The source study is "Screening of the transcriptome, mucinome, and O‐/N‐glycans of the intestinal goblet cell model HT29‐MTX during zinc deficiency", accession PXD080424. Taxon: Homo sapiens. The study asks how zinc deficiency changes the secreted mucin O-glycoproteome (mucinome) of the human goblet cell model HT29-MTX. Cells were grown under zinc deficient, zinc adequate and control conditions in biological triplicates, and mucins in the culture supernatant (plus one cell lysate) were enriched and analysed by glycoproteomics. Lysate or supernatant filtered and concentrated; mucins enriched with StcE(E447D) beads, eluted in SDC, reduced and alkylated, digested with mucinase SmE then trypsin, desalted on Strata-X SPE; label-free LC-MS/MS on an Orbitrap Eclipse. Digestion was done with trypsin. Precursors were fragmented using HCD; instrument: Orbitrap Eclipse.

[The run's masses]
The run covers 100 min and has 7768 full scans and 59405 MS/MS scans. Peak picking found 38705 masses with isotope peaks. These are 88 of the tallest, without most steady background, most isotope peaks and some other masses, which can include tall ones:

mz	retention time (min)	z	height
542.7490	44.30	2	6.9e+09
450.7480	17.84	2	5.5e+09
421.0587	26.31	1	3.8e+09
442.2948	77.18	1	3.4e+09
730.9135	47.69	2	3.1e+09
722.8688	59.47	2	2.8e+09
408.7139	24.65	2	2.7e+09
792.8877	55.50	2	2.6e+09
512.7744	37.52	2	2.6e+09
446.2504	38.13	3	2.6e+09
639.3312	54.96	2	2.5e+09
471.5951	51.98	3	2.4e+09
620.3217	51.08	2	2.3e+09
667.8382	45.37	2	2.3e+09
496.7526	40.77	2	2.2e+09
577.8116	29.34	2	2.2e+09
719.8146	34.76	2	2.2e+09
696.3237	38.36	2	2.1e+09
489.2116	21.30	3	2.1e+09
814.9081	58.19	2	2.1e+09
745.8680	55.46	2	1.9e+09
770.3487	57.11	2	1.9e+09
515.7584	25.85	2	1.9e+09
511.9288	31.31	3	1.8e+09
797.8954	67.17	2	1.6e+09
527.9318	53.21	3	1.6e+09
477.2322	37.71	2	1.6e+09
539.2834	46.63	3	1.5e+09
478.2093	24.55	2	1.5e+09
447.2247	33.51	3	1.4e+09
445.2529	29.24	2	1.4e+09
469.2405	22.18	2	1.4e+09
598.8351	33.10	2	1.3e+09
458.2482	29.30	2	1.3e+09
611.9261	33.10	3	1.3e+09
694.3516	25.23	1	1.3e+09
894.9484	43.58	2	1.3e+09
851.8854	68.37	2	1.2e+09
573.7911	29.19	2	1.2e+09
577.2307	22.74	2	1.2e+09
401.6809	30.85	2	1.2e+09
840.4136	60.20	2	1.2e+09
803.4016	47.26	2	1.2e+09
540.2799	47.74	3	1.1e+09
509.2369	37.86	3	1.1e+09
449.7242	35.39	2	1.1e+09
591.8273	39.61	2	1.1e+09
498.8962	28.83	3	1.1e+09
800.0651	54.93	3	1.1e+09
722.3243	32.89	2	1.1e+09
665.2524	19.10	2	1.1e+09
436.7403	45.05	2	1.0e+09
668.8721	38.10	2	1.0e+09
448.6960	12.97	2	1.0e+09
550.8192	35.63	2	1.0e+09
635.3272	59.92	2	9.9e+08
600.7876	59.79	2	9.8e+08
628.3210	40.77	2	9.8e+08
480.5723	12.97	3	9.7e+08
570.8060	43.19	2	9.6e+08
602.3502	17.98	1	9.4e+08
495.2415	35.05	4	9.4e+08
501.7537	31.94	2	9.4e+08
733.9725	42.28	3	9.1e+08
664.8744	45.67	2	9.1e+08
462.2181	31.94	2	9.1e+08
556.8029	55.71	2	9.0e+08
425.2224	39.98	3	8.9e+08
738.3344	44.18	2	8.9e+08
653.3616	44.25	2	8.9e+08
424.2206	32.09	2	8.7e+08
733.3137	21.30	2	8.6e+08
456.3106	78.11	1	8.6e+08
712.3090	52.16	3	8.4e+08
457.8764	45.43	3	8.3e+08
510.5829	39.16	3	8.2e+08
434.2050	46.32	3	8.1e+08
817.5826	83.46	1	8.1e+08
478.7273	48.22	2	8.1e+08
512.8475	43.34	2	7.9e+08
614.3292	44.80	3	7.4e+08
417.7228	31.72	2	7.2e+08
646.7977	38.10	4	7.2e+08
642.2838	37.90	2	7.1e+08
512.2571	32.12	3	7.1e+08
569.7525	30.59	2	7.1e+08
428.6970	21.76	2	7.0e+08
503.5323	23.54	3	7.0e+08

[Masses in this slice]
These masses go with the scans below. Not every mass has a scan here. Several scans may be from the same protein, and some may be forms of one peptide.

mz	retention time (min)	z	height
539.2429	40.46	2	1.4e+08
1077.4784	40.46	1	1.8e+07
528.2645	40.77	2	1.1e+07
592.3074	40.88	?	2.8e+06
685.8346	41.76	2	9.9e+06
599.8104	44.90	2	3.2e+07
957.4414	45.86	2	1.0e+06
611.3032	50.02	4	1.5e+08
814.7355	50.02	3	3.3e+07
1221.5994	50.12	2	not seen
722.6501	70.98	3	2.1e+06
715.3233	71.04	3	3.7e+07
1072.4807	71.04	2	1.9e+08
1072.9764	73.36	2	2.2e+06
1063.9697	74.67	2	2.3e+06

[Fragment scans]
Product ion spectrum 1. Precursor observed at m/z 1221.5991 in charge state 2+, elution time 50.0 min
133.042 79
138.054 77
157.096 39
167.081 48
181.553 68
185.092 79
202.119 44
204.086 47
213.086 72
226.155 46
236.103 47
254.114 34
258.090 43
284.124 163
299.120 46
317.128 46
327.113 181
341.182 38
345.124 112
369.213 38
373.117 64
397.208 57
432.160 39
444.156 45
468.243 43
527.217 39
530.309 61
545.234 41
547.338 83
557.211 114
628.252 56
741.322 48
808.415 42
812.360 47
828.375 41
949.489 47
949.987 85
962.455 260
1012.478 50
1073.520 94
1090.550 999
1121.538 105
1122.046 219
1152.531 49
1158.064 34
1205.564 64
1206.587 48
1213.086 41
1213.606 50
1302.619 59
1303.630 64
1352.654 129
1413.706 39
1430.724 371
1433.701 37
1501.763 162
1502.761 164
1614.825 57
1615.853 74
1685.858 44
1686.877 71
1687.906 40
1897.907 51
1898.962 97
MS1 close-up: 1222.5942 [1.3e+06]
Annotation: 547.338 [y4] | 1090.550 [y9] | 1205.564 [y10] | 1430.724 [y12] | 1501.763 [y13] | 1614.825 [y14] | 1685.858 [y15] | 949.489 [y17++] | 1121.538 [y20++] | 545.234 [b5] | 1012.478 [b10] | 1352.654 [b13] | 530.309 [y4-NH3] | 1073.520 [y9-NH3] | 1413.706 [y12-NH3] | 1213.086 [precursor-NH3++] | 157.096 [internal SP-CO] | 167.081 [internal SP-H2O] | 185.092 [internal SP] | 213.086 [internal PD] | 226.155 [internal PK] | 258.090 [internal C[Carbamidomethyl]P] | 284.124 [internal PDA] | 327.113 [internal PSC[Carbamidomethyl]-H2O] | 341.182 [internal PKD] | 345.124 [internal PSC[Carbamidomethyl]] | 373.117 [internal C[Carbamidomethyl]PD] | 397.208 [internal PDAL] | 444.156 [internal C[Carbamidomethyl]PDA] | 468.243 [internal PDALA] | 133.042 [imm(C(cam))] | 949.987 [y17++ iso1] | 1122.046 [y20++ iso1] | 1502.761 [y13 iso1]
Best hit: LSPSC[Carbamidomethyl]PDALAPKDPC[Carbamidomethyl]TANPFRK
Assignment confidence: 90%
Alternative assignments: n/a

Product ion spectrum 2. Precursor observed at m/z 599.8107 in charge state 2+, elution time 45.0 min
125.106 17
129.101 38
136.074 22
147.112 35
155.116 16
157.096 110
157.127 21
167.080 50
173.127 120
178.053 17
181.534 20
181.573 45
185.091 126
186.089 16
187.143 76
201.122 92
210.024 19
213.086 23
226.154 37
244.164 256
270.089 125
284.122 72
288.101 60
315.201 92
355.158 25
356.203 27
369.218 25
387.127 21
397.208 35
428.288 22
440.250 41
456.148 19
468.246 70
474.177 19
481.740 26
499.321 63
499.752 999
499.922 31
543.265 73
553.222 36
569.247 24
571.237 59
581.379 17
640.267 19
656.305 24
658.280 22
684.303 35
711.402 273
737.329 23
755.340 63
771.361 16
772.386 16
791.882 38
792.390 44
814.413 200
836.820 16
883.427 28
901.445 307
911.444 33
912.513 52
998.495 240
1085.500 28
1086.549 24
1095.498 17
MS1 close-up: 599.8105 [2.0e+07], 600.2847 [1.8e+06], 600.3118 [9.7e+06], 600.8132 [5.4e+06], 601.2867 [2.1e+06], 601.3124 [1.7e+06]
Annotation: 147.112 [y1] | 244.164 [y2] | 315.201 [y3] | 428.288 [y4] | 499.321 [y5] | 711.402 [y7] | 356.203 [y7++] | 814.413 [y8] | 901.445 [y9] | 998.495 [y10] | 499.752 [y10++] | 543.265 [y11++] | 201.122 [b2] | 129.101 [y1-H2O] | 226.154 [y2-H2O] | 883.427 [y9-H2O] | 173.127 [a2] | 157.096 [internal SP-CO] | 167.080 [internal SP-H2O] | 185.091 [internal SP] | 213.086 [internal PD] | 270.089 [internal PSC-H2O] | 284.122 [internal PDA] | 288.101 [internal PSC] | 397.208 [internal PDAL] | 468.246 [internal PDALA]
Best hit: LSPSCPDALAPK
Assignment confidence: 99%
Alternative assignments: n/a

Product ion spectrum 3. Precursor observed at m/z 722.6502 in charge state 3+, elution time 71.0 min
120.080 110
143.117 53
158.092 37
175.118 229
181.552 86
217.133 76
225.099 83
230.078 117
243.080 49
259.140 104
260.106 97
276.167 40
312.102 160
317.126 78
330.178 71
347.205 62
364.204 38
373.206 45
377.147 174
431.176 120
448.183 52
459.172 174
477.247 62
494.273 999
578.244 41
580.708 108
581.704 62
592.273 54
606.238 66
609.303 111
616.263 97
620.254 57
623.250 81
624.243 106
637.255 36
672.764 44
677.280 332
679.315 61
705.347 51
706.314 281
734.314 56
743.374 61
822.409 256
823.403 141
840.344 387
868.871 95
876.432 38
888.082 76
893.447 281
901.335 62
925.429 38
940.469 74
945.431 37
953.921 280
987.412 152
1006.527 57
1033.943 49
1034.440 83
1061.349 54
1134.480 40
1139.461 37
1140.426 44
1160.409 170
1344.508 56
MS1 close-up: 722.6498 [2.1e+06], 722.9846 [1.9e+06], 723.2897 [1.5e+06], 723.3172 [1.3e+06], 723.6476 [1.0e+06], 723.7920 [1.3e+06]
Annotation: 175.118 [y1] | 276.167 [y2] | 347.205 [y3] | 494.273 [y4] | 609.303 [y5] | 822.409 [y7] | 893.447 [y8] | 1006.527 [y9] | 868.871 [y15++] | 925.429 [y16++] | 953.921 [y17++] | 1033.943 [y18++] | 260.106 [b2] | 317.126 [b3] | 1160.409 [b10] | 1344.508 [b12] | 158.092 [y1-NH3] | 259.140 [y2-NH3] | 330.178 [y3-NH3] | 477.247 [y4-NH3] | 592.273 [y5-NH3] | 706.314 [y6-NH3] | 876.432 [y8-NH3] | 230.078 [internal ND] | 377.147 [internal NDF] | 448.183 [internal NDFA] | 120.080 [imm(F)] | 1034.440 [y18++ iso1]
Best hit: VC[Carbamidomethyl]GLC[Carbamidomethyl]GNFDDIAVNDFATR plus a sodium ion in place of a proton (+21.982 Da), site not determined
Assignment confidence: 90%
Alternative assignments: n/a

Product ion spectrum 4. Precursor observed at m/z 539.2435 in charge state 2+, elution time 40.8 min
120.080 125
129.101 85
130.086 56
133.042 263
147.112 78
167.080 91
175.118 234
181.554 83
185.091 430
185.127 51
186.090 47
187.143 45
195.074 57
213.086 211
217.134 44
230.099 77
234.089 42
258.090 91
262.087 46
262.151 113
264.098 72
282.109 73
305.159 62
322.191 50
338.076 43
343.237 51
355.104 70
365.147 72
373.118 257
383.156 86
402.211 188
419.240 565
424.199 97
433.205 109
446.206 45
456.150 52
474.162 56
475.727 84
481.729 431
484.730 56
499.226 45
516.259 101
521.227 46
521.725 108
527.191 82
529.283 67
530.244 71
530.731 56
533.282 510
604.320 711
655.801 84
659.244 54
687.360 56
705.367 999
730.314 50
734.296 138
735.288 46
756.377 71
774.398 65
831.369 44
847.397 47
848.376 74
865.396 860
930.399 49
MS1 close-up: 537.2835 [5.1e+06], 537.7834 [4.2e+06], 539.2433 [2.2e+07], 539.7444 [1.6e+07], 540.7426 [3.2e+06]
Annotation: 175.118 [y1] | 322.191 [y2] | 419.240 [y3] | 533.282 [y4] | 604.320 [y5] | 705.367 [y6] | 865.396 [y7] | 433.205 [y7++] | 481.729 [y8++] | 213.086 [b2] | 373.118 [b3] | 474.162 [b4] | 659.244 [b6] | 305.159 [y2-NH3] | 402.211 [y3-NH3] | 516.259 [y4-NH3] | 687.360 [y6-H2O] | 847.397 [y7-H2O] | 848.376 [y7-NH3] | 424.199 [y7-H2O++] | 195.074 [b2-H2O] | 355.104 [b3-H2O] | 456.150 [b4-H2O] | 527.191 [b5-H2O] | 185.091 [a2] | 530.731 [precursor-NH3++] | 234.089 [internal C[Carbamidomethyl]T-CO] | 258.090 [internal PC[Carbamidomethyl]] | 262.087 [internal C[Carbamidomethyl]T] | 120.080 [imm(F)] | 133.042 [imm(C(cam))]
Best hit: DPC[Carbamidomethyl]TANPFR
Assignment confidence: 99%
Alternative assignments: n/a

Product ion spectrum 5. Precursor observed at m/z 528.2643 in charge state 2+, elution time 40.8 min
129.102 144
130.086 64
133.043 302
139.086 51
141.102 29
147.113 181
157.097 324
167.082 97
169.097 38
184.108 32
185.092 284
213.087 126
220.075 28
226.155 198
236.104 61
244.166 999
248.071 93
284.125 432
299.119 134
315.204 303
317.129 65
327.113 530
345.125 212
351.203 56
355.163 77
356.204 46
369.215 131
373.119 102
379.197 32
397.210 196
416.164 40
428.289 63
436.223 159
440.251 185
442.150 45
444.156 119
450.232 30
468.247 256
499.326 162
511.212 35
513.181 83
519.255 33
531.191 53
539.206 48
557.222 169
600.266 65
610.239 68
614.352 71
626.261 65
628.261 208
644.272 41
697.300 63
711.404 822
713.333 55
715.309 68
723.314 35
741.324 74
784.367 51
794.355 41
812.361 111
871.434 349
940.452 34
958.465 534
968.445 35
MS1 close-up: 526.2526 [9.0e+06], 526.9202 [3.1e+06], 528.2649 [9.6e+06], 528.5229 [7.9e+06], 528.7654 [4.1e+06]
Relative to scan 2, the neutral mass is about 143.09 Da lighter. The peaks in common include that scan's y1, y2, y3, y4, y5, y7 and y7++.
Annotation: 147.113 [y1] | 244.166 [y2] | 315.204 [y3] | 428.289 [y4] | 499.326 [y5] | 614.352 [y6] | 711.404 [y7] | 356.204 [y7++] | 871.434 [y8] | 436.223 [y8++] | 958.465 [y9] | 185.092 [b2] | 345.125 [b3] | 741.324 [b7] | 812.361 [b8] | 129.102 [y1-H2O] | 130.086 [y1-NH3] | 226.155 [y2-H2O] | 940.452 [y9-H2O] | 167.082 [b2-H2O] | 327.113 [b3-H2O] | 610.239 [b6-H2O] | 723.314 [b7-H2O] | 794.355 [b8-H2O] | 157.097 [a2] | 317.129 [a3] | 713.333 [a7] | 784.367 [a8] | 519.255 [precursor-H2O++] | 141.102 [internal AP-CO] | 169.097 [internal AP] | 213.087 [internal PD] | 220.075 [internal SC[Carbamidomethyl]-CO] | 248.071 [internal SC[Carbamidomethyl]] | 284.125 [internal PDA] | 373.119 [internal C[Carbamidomethyl]PD] | 397.210 [internal PDAL] | 444.156 [internal C[Carbamidomethyl]PDA] | 468.247 [internal PDALA] | 133.043 [imm(C(cam))]
Best hit: PSC[Carbamidomethyl]PDALAPK
Assignment confidence: 99%
Alternative assignments: n/a

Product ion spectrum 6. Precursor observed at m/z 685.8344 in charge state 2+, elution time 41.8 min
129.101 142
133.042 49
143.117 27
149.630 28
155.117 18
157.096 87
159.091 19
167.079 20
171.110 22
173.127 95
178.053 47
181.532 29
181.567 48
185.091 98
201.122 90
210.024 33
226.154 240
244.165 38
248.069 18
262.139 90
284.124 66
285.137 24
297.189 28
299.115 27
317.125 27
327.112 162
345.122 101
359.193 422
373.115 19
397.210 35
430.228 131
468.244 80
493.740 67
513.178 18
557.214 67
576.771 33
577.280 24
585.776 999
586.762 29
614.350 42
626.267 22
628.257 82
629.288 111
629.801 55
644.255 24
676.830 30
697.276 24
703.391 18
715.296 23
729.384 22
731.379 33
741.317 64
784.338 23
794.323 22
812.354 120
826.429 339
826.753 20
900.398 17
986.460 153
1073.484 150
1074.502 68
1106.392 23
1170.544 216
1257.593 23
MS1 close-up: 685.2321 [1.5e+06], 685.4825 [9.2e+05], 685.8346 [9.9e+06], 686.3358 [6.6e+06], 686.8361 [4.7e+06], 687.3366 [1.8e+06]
Against scan 2, the neutral mass is about 172.05 Da heavier. Shared peaks include scan 2's b2. Moved by the same mass, divided by the ion's charge: scan 2's y8 to 986.460 (y9 here), y9 to 1073.484 (y10 here), y10 to 1170.544 (y11 here), y10++ to 585.776 (y11++ here), y11++ to 629.288 (y12++ here).
Annotation: 262.139 [y2] | 359.193 [y3] | 430.228 [y4] | 614.350 [y6] | 729.384 [y7] | 826.429 [y8] | 986.460 [y9] | 493.740 [y9++] | 1073.484 [y10] | 1170.544 [y11] | 585.776 [y11++] | 629.288 [y12++] | 201.122 [b2] | 576.771 [y11-H2O++] | 173.127 [a2] | 676.830 [precursor-H2O++] | 157.096 [internal SP-CO] | 185.091 [internal SP] | 226.154 [internal PK] | 248.069 [internal SC[Carbamidomethyl]] | 284.124 [internal PDA] | 327.112 [internal PSC[Carbamidomethyl]-H2O] | 345.122 [internal PSC[Carbamidomethyl]] | 373.115 [internal C[Carbamidomethyl]PD] | 397.210 [internal PDAL] | 468.244 [internal PDALA] | 133.042 [imm(C(cam))]
Best hit: LSPSC[Carbamidomethyl]PDALAPKD
Assignment confidence: 99%
Alternative assignments: n/a

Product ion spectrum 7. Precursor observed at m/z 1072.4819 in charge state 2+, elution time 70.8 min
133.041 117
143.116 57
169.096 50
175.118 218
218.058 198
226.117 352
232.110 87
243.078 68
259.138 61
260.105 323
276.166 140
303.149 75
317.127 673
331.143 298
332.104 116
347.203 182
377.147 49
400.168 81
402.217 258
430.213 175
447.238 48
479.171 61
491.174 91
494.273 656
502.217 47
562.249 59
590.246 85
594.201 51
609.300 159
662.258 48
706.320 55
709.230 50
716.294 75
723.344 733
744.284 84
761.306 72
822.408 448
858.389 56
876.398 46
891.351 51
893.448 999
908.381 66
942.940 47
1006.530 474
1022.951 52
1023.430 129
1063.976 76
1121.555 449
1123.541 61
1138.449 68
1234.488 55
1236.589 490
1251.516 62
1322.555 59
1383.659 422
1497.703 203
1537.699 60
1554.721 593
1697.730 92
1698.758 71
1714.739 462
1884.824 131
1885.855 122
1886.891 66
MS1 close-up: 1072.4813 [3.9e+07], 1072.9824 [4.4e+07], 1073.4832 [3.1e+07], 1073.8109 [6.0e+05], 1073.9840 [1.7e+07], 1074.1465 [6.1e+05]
Relative to scan 3, the neutral mass is about 21.98 Da lighter. Recurring here: scan 3's y1, y2, y3, y4, y5, y7, y8 and y9. Shifted by that mass, divided by the ion's charge: that scan's b10 to 1138.449, b12 to 1322.555, y17++ to 942.940, y18++ to 1022.951.
Annotation: 175.118 [y1] | 276.166 [y2] | 347.203 [y3] | 494.273 [y4] | 609.300 [y5] | 723.344 [y6] | 822.408 [y7] | 893.448 [y8] | 1006.530 [y9] | 1121.555 [y10] | 1236.589 [y11] | 1383.659 [y12] | 1497.703 [y13] | 1554.721 [y14] | 1714.739 [y15] | 1884.824 [y17] | 942.940 [y17++] | 1022.951 [y18++] | 260.105 [b2] | 317.127 [b3] | 430.213 [b4] | 590.246 [b5] | 761.306 [b7] | 908.381 [b8] | 1138.449 [b10] | 1251.516 [b11] | 1322.555 [b12] | 259.138 [y2-NH3] | 706.320 [y6-NH3] | 1537.699 [y14-NH3] | 1697.730 [y15-NH3] | 744.284 [b7-NH3] | 891.351 [b8-NH3] | 1234.488 [b11-NH3] | 232.110 [a2] | 402.217 [a4] | 562.249 [a5] | 1063.976 [precursor-NH3++] | 218.058 [internal C[Carbamidomethyl]G] | 331.143 [internal C[Carbamidomethyl]GL] | 332.104 [internal C[Carbamidomethyl]GN] | 377.147 [internal NFD] | 479.171 [internal C[Carbamidomethyl]GNF] | 491.174 [internal C[Carbamidomethyl]GLC[Carbamidomethyl]]
Best hit: VC[Carbamidomethyl]GLC[Carbamidomethyl]GNFDDIAVNDFATR
Assignment confidence: 99%
Alternative assignments: n/a

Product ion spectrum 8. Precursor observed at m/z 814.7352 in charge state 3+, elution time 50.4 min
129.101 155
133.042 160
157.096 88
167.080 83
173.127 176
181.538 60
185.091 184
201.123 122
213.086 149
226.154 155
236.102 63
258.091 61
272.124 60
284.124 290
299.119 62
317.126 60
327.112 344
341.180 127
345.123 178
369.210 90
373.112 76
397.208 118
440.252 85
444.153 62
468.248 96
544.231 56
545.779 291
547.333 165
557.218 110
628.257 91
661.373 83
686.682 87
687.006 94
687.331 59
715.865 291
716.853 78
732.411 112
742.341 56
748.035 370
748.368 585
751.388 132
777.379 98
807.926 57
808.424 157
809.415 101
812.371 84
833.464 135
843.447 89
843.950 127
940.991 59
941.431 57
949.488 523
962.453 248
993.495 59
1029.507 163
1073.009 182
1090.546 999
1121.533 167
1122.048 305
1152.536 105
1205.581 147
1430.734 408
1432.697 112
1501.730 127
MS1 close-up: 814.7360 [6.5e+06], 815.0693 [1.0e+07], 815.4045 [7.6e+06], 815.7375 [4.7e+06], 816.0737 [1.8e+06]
Same neutral mass as scan 1, at another charge and at about the same time. The peaks in common include scan 1's y4, y9, y10, y12, y13, y17++ and y20++.
Annotation: 547.333 [y4] | 661.373 [y5] | 732.411 [y6] | 833.464 [y7] | 993.495 [y8] | 1090.546 [y9] | 545.779 [y9++] | 1205.581 [y10] | 1430.734 [y12] | 715.865 [y12++] | 1501.730 [y13] | 751.388 [y13++] | 807.926 [y14++] | 843.447 [y15++] | 949.488 [y17++] | 1029.507 [y18++] | 1073.009 [y19++] | 1121.533 [y20++] | 748.035 [y20+++] | 201.123 [b2] | 941.431 [b9] | 129.101 [y1-H2O] | 1432.697 [b14-NH3] | 716.853 [b14-NH3++] | 173.127 [a2] | 157.096 [internal SP-CO] | 167.080 [internal SP-H2O] | 185.091 [internal SP] | 213.086 [internal PD] | 226.154 [internal PK] | 258.091 [internal C[Carbamidomethyl]P] | 272.124 [internal SPS] | 284.124 [internal PDA] | 327.112 [internal PSC[Carbamidomethyl]-H2O] | 341.180 [internal PKD] | 345.123 [internal PSC[Carbamidomethyl]] | 397.208 [internal PDAL] | 444.153 [internal C[Carbamidomethyl]PDA] | 468.248 [internal PDALA] | 133.042 [imm(C(cam))] | 748.368 [y20+++ iso1] | 843.950 [y15++ iso1]
Best hit: LSPSC[Carbamidomethyl]PDALAPKDPC[Carbamidomethyl]TANPFRK
Assignment confidence: 99%
Alternative assignments: n/a

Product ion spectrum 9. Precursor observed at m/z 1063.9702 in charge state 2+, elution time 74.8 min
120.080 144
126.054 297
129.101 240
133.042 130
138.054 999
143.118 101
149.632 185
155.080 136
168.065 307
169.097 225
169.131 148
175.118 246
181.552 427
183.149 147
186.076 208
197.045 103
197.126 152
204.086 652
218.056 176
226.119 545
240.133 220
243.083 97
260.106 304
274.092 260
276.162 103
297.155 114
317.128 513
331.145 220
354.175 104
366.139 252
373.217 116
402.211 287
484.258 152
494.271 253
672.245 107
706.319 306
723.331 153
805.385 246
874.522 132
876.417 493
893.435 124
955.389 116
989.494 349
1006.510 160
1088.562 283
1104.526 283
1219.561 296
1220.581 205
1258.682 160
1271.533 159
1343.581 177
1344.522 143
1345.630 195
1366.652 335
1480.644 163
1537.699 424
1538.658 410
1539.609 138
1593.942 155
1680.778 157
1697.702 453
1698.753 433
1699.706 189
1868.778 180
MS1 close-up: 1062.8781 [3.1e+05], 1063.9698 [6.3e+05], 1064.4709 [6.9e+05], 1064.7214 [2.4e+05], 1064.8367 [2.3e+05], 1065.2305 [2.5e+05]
Annotation: -
Best hit: unidentified

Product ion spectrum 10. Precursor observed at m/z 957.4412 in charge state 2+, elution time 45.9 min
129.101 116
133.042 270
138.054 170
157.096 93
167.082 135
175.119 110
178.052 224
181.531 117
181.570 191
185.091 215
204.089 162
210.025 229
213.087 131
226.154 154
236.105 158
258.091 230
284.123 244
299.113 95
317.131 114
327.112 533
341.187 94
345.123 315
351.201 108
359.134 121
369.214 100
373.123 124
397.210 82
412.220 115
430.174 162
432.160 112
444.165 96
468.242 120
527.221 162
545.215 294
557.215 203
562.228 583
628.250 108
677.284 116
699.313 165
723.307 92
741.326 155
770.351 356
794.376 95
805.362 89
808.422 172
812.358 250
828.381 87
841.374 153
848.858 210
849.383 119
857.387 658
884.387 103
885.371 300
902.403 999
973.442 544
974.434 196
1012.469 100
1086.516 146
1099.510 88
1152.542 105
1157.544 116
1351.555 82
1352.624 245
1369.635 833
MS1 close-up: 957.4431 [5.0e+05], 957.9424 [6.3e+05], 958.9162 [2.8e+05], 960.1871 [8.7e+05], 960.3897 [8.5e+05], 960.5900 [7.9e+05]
Against scan 1, this peptide measures about 528.32 Da lighter. Shared peaks include that scan's b10. Shifted by that mass: that scan's y9 to 562.228 (y5 here), y12 to 902.403 (y8 here), y13 to 973.442 (y9 here), y14 to 1086.516 (y10 here), y15 to 1157.544 (y11 here).
Annotation: 562.228 [y5] | 805.362 [y7] | 902.403 [y8] | 973.442 [y9] | 1086.516 [y10] | 1157.544 [y11] | 1369.635 [y13] | 857.387 [y16++] | 1012.469 [b10] | 884.387 [y8-H2O] | 885.371 [y8-NH3] | 1352.624 [y13-NH3] | 848.858 [y16-NH3++] | 527.221 [b5-H2O] | 284.123 [internal PDA] | 327.112 [internal PSC[Carbamidomethyl]-H2O] | 345.123 [internal PSC[Carbamidomethyl]] | 397.210 [internal PDAL] | 412.220 [internal APKD] | 430.174 [internal PC[Carbamidomethyl]TA] | 468.242 [internal PDALA] | 699.313 [internal PKDPC[Carbamidomethyl]T] | 133.042 [imm(C(cam))]
Best hit: LSPSC[Carbamidomethyl]PDALAPKDPC[Carbamidomethyl]TAN
Assignment confidence: 90%
Alternative assignments: n/a

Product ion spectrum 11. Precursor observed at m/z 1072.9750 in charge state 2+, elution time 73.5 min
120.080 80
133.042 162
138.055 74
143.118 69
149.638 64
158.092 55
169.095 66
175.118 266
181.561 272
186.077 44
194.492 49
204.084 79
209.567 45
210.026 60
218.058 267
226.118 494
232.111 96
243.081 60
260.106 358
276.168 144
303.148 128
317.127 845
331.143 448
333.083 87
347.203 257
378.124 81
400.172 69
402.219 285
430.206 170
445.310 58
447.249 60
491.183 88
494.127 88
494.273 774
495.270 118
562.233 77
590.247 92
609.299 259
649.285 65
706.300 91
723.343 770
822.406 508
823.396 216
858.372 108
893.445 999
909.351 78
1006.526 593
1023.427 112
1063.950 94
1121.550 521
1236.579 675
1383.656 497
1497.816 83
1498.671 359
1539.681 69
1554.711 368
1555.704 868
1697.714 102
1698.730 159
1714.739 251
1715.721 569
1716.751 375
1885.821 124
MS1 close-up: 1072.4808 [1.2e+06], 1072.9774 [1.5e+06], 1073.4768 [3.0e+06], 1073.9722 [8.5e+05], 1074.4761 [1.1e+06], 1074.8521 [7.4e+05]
Compared with scan 7, this peptide measures about 0.99 Da heavier. The peaks in common include scan 7's y5, y6, y7, y8, y9, y10, y11 and y12. Moved by the same mass: that scan's b8 to 909.351, y13 to 1498.671, y14 to 1555.704, y15 to 1715.721, y17 to 1885.821.
Annotation: 175.118 [y1] | 276.168 [y2] | 347.203 [y3] | 494.273 [y4] | 609.299 [y5] | 723.343 [y6] | 822.406 [y7] | 893.445 [y8] | 1006.526 [y9] | 1121.550 [y10] | 1236.579 [y11] | 1383.656 [y12] | 1498.671 [y13] | 1555.704 [y14] | 1715.721 [y15] | 858.372 [y15++] | 1885.821 [y17] | 1023.427 [y18++] | 260.106 [b2] | 317.127 [b3] | 430.206 [b4] | 590.247 [b5] | 909.351 [b8] | 158.092 [y1-NH3] | 1697.714 [y15-H2O] | 1698.730 [y15-NH3] | 232.111 [a2] | 402.219 [a4] | 1063.950 [precursor-H2O++] | 218.058 [internal C[Carbamidomethyl]G] | 331.143 [internal C[Carbamidomethyl]GL] | 333.083 [internal C[Carbamidomethyl]GN[Deamidated]] | 120.080 [imm(F)] | 133.042 [imm(C(cam))]
Best hit: VC[Carbamidomethyl]GLC[Carbamidomethyl]GN[Deamidated]FDDIAVNDFATR
Assignment confidence: 98%
Alternative assignments: n/a

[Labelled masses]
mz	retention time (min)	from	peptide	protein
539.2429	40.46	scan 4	DPC[Carbamidomethyl]TANPFR	MUC5AC (or a close relative)
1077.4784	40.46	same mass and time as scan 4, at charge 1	DPC[Carbamidomethyl]TANPFR	MUC5AC (or a close relative)
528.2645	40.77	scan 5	PSC[Carbamidomethyl]PDALAPK	MUC5AC (or a close relative)
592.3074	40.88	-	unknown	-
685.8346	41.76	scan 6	LSPSC[Carbamidomethyl]PDALAPKD	MUC5AC (or a close relative)
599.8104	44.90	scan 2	LSPSCPDALAPK	MUC5AC (or a close relative)
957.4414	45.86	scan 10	LSPSC[Carbamidomethyl]PDALAPKDPC[Carbamidomethyl]TAN	MUC5AC (or a close relative)
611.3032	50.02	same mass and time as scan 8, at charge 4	LSPSC[Carbamidomethyl]PDALAPKDPC[Carbamidomethyl]TANPFRK	MUC5AC (or a close relative)
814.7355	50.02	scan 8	LSPSC[Carbamidomethyl]PDALAPKDPC[Carbamidomethyl]TANPFRK	MUC5AC (or a close relative)
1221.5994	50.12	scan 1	LSPSC[Carbamidomethyl]PDALAPKDPC[Carbamidomethyl]TANPFRK	MUC5AC (or a close relative)
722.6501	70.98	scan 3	VC[Carbamidomethyl]GLC[Carbamidomethyl]GNFDDIAVNDFATR + a sodium ion in place of a proton (+21.982 Da) (site open)	MUC5AC
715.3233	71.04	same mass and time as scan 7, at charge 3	VC[Carbamidomethyl]GLC[Carbamidomethyl]GNFDDIAVNDFATR	MUC5AC
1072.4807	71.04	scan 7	VC[Carbamidomethyl]GLC[Carbamidomethyl]GNFDDIAVNDFATR	MUC5AC
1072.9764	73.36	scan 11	VC[Carbamidomethyl]GLC[Carbamidomethyl]GN[Deamidated]FDDIAVNDFATR	MUC5AC
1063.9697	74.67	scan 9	unknown	-

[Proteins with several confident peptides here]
- Scans 1, 2, 3, 4, 5, 6, 7, 8, 10 and 11: 7 peptides of Mucin-5AC (MUC5AC, P98088). These scans cover residues 1032-1050 and 1067-1088 of its 5654 residues. 6 of the peptides could also come from a close relative.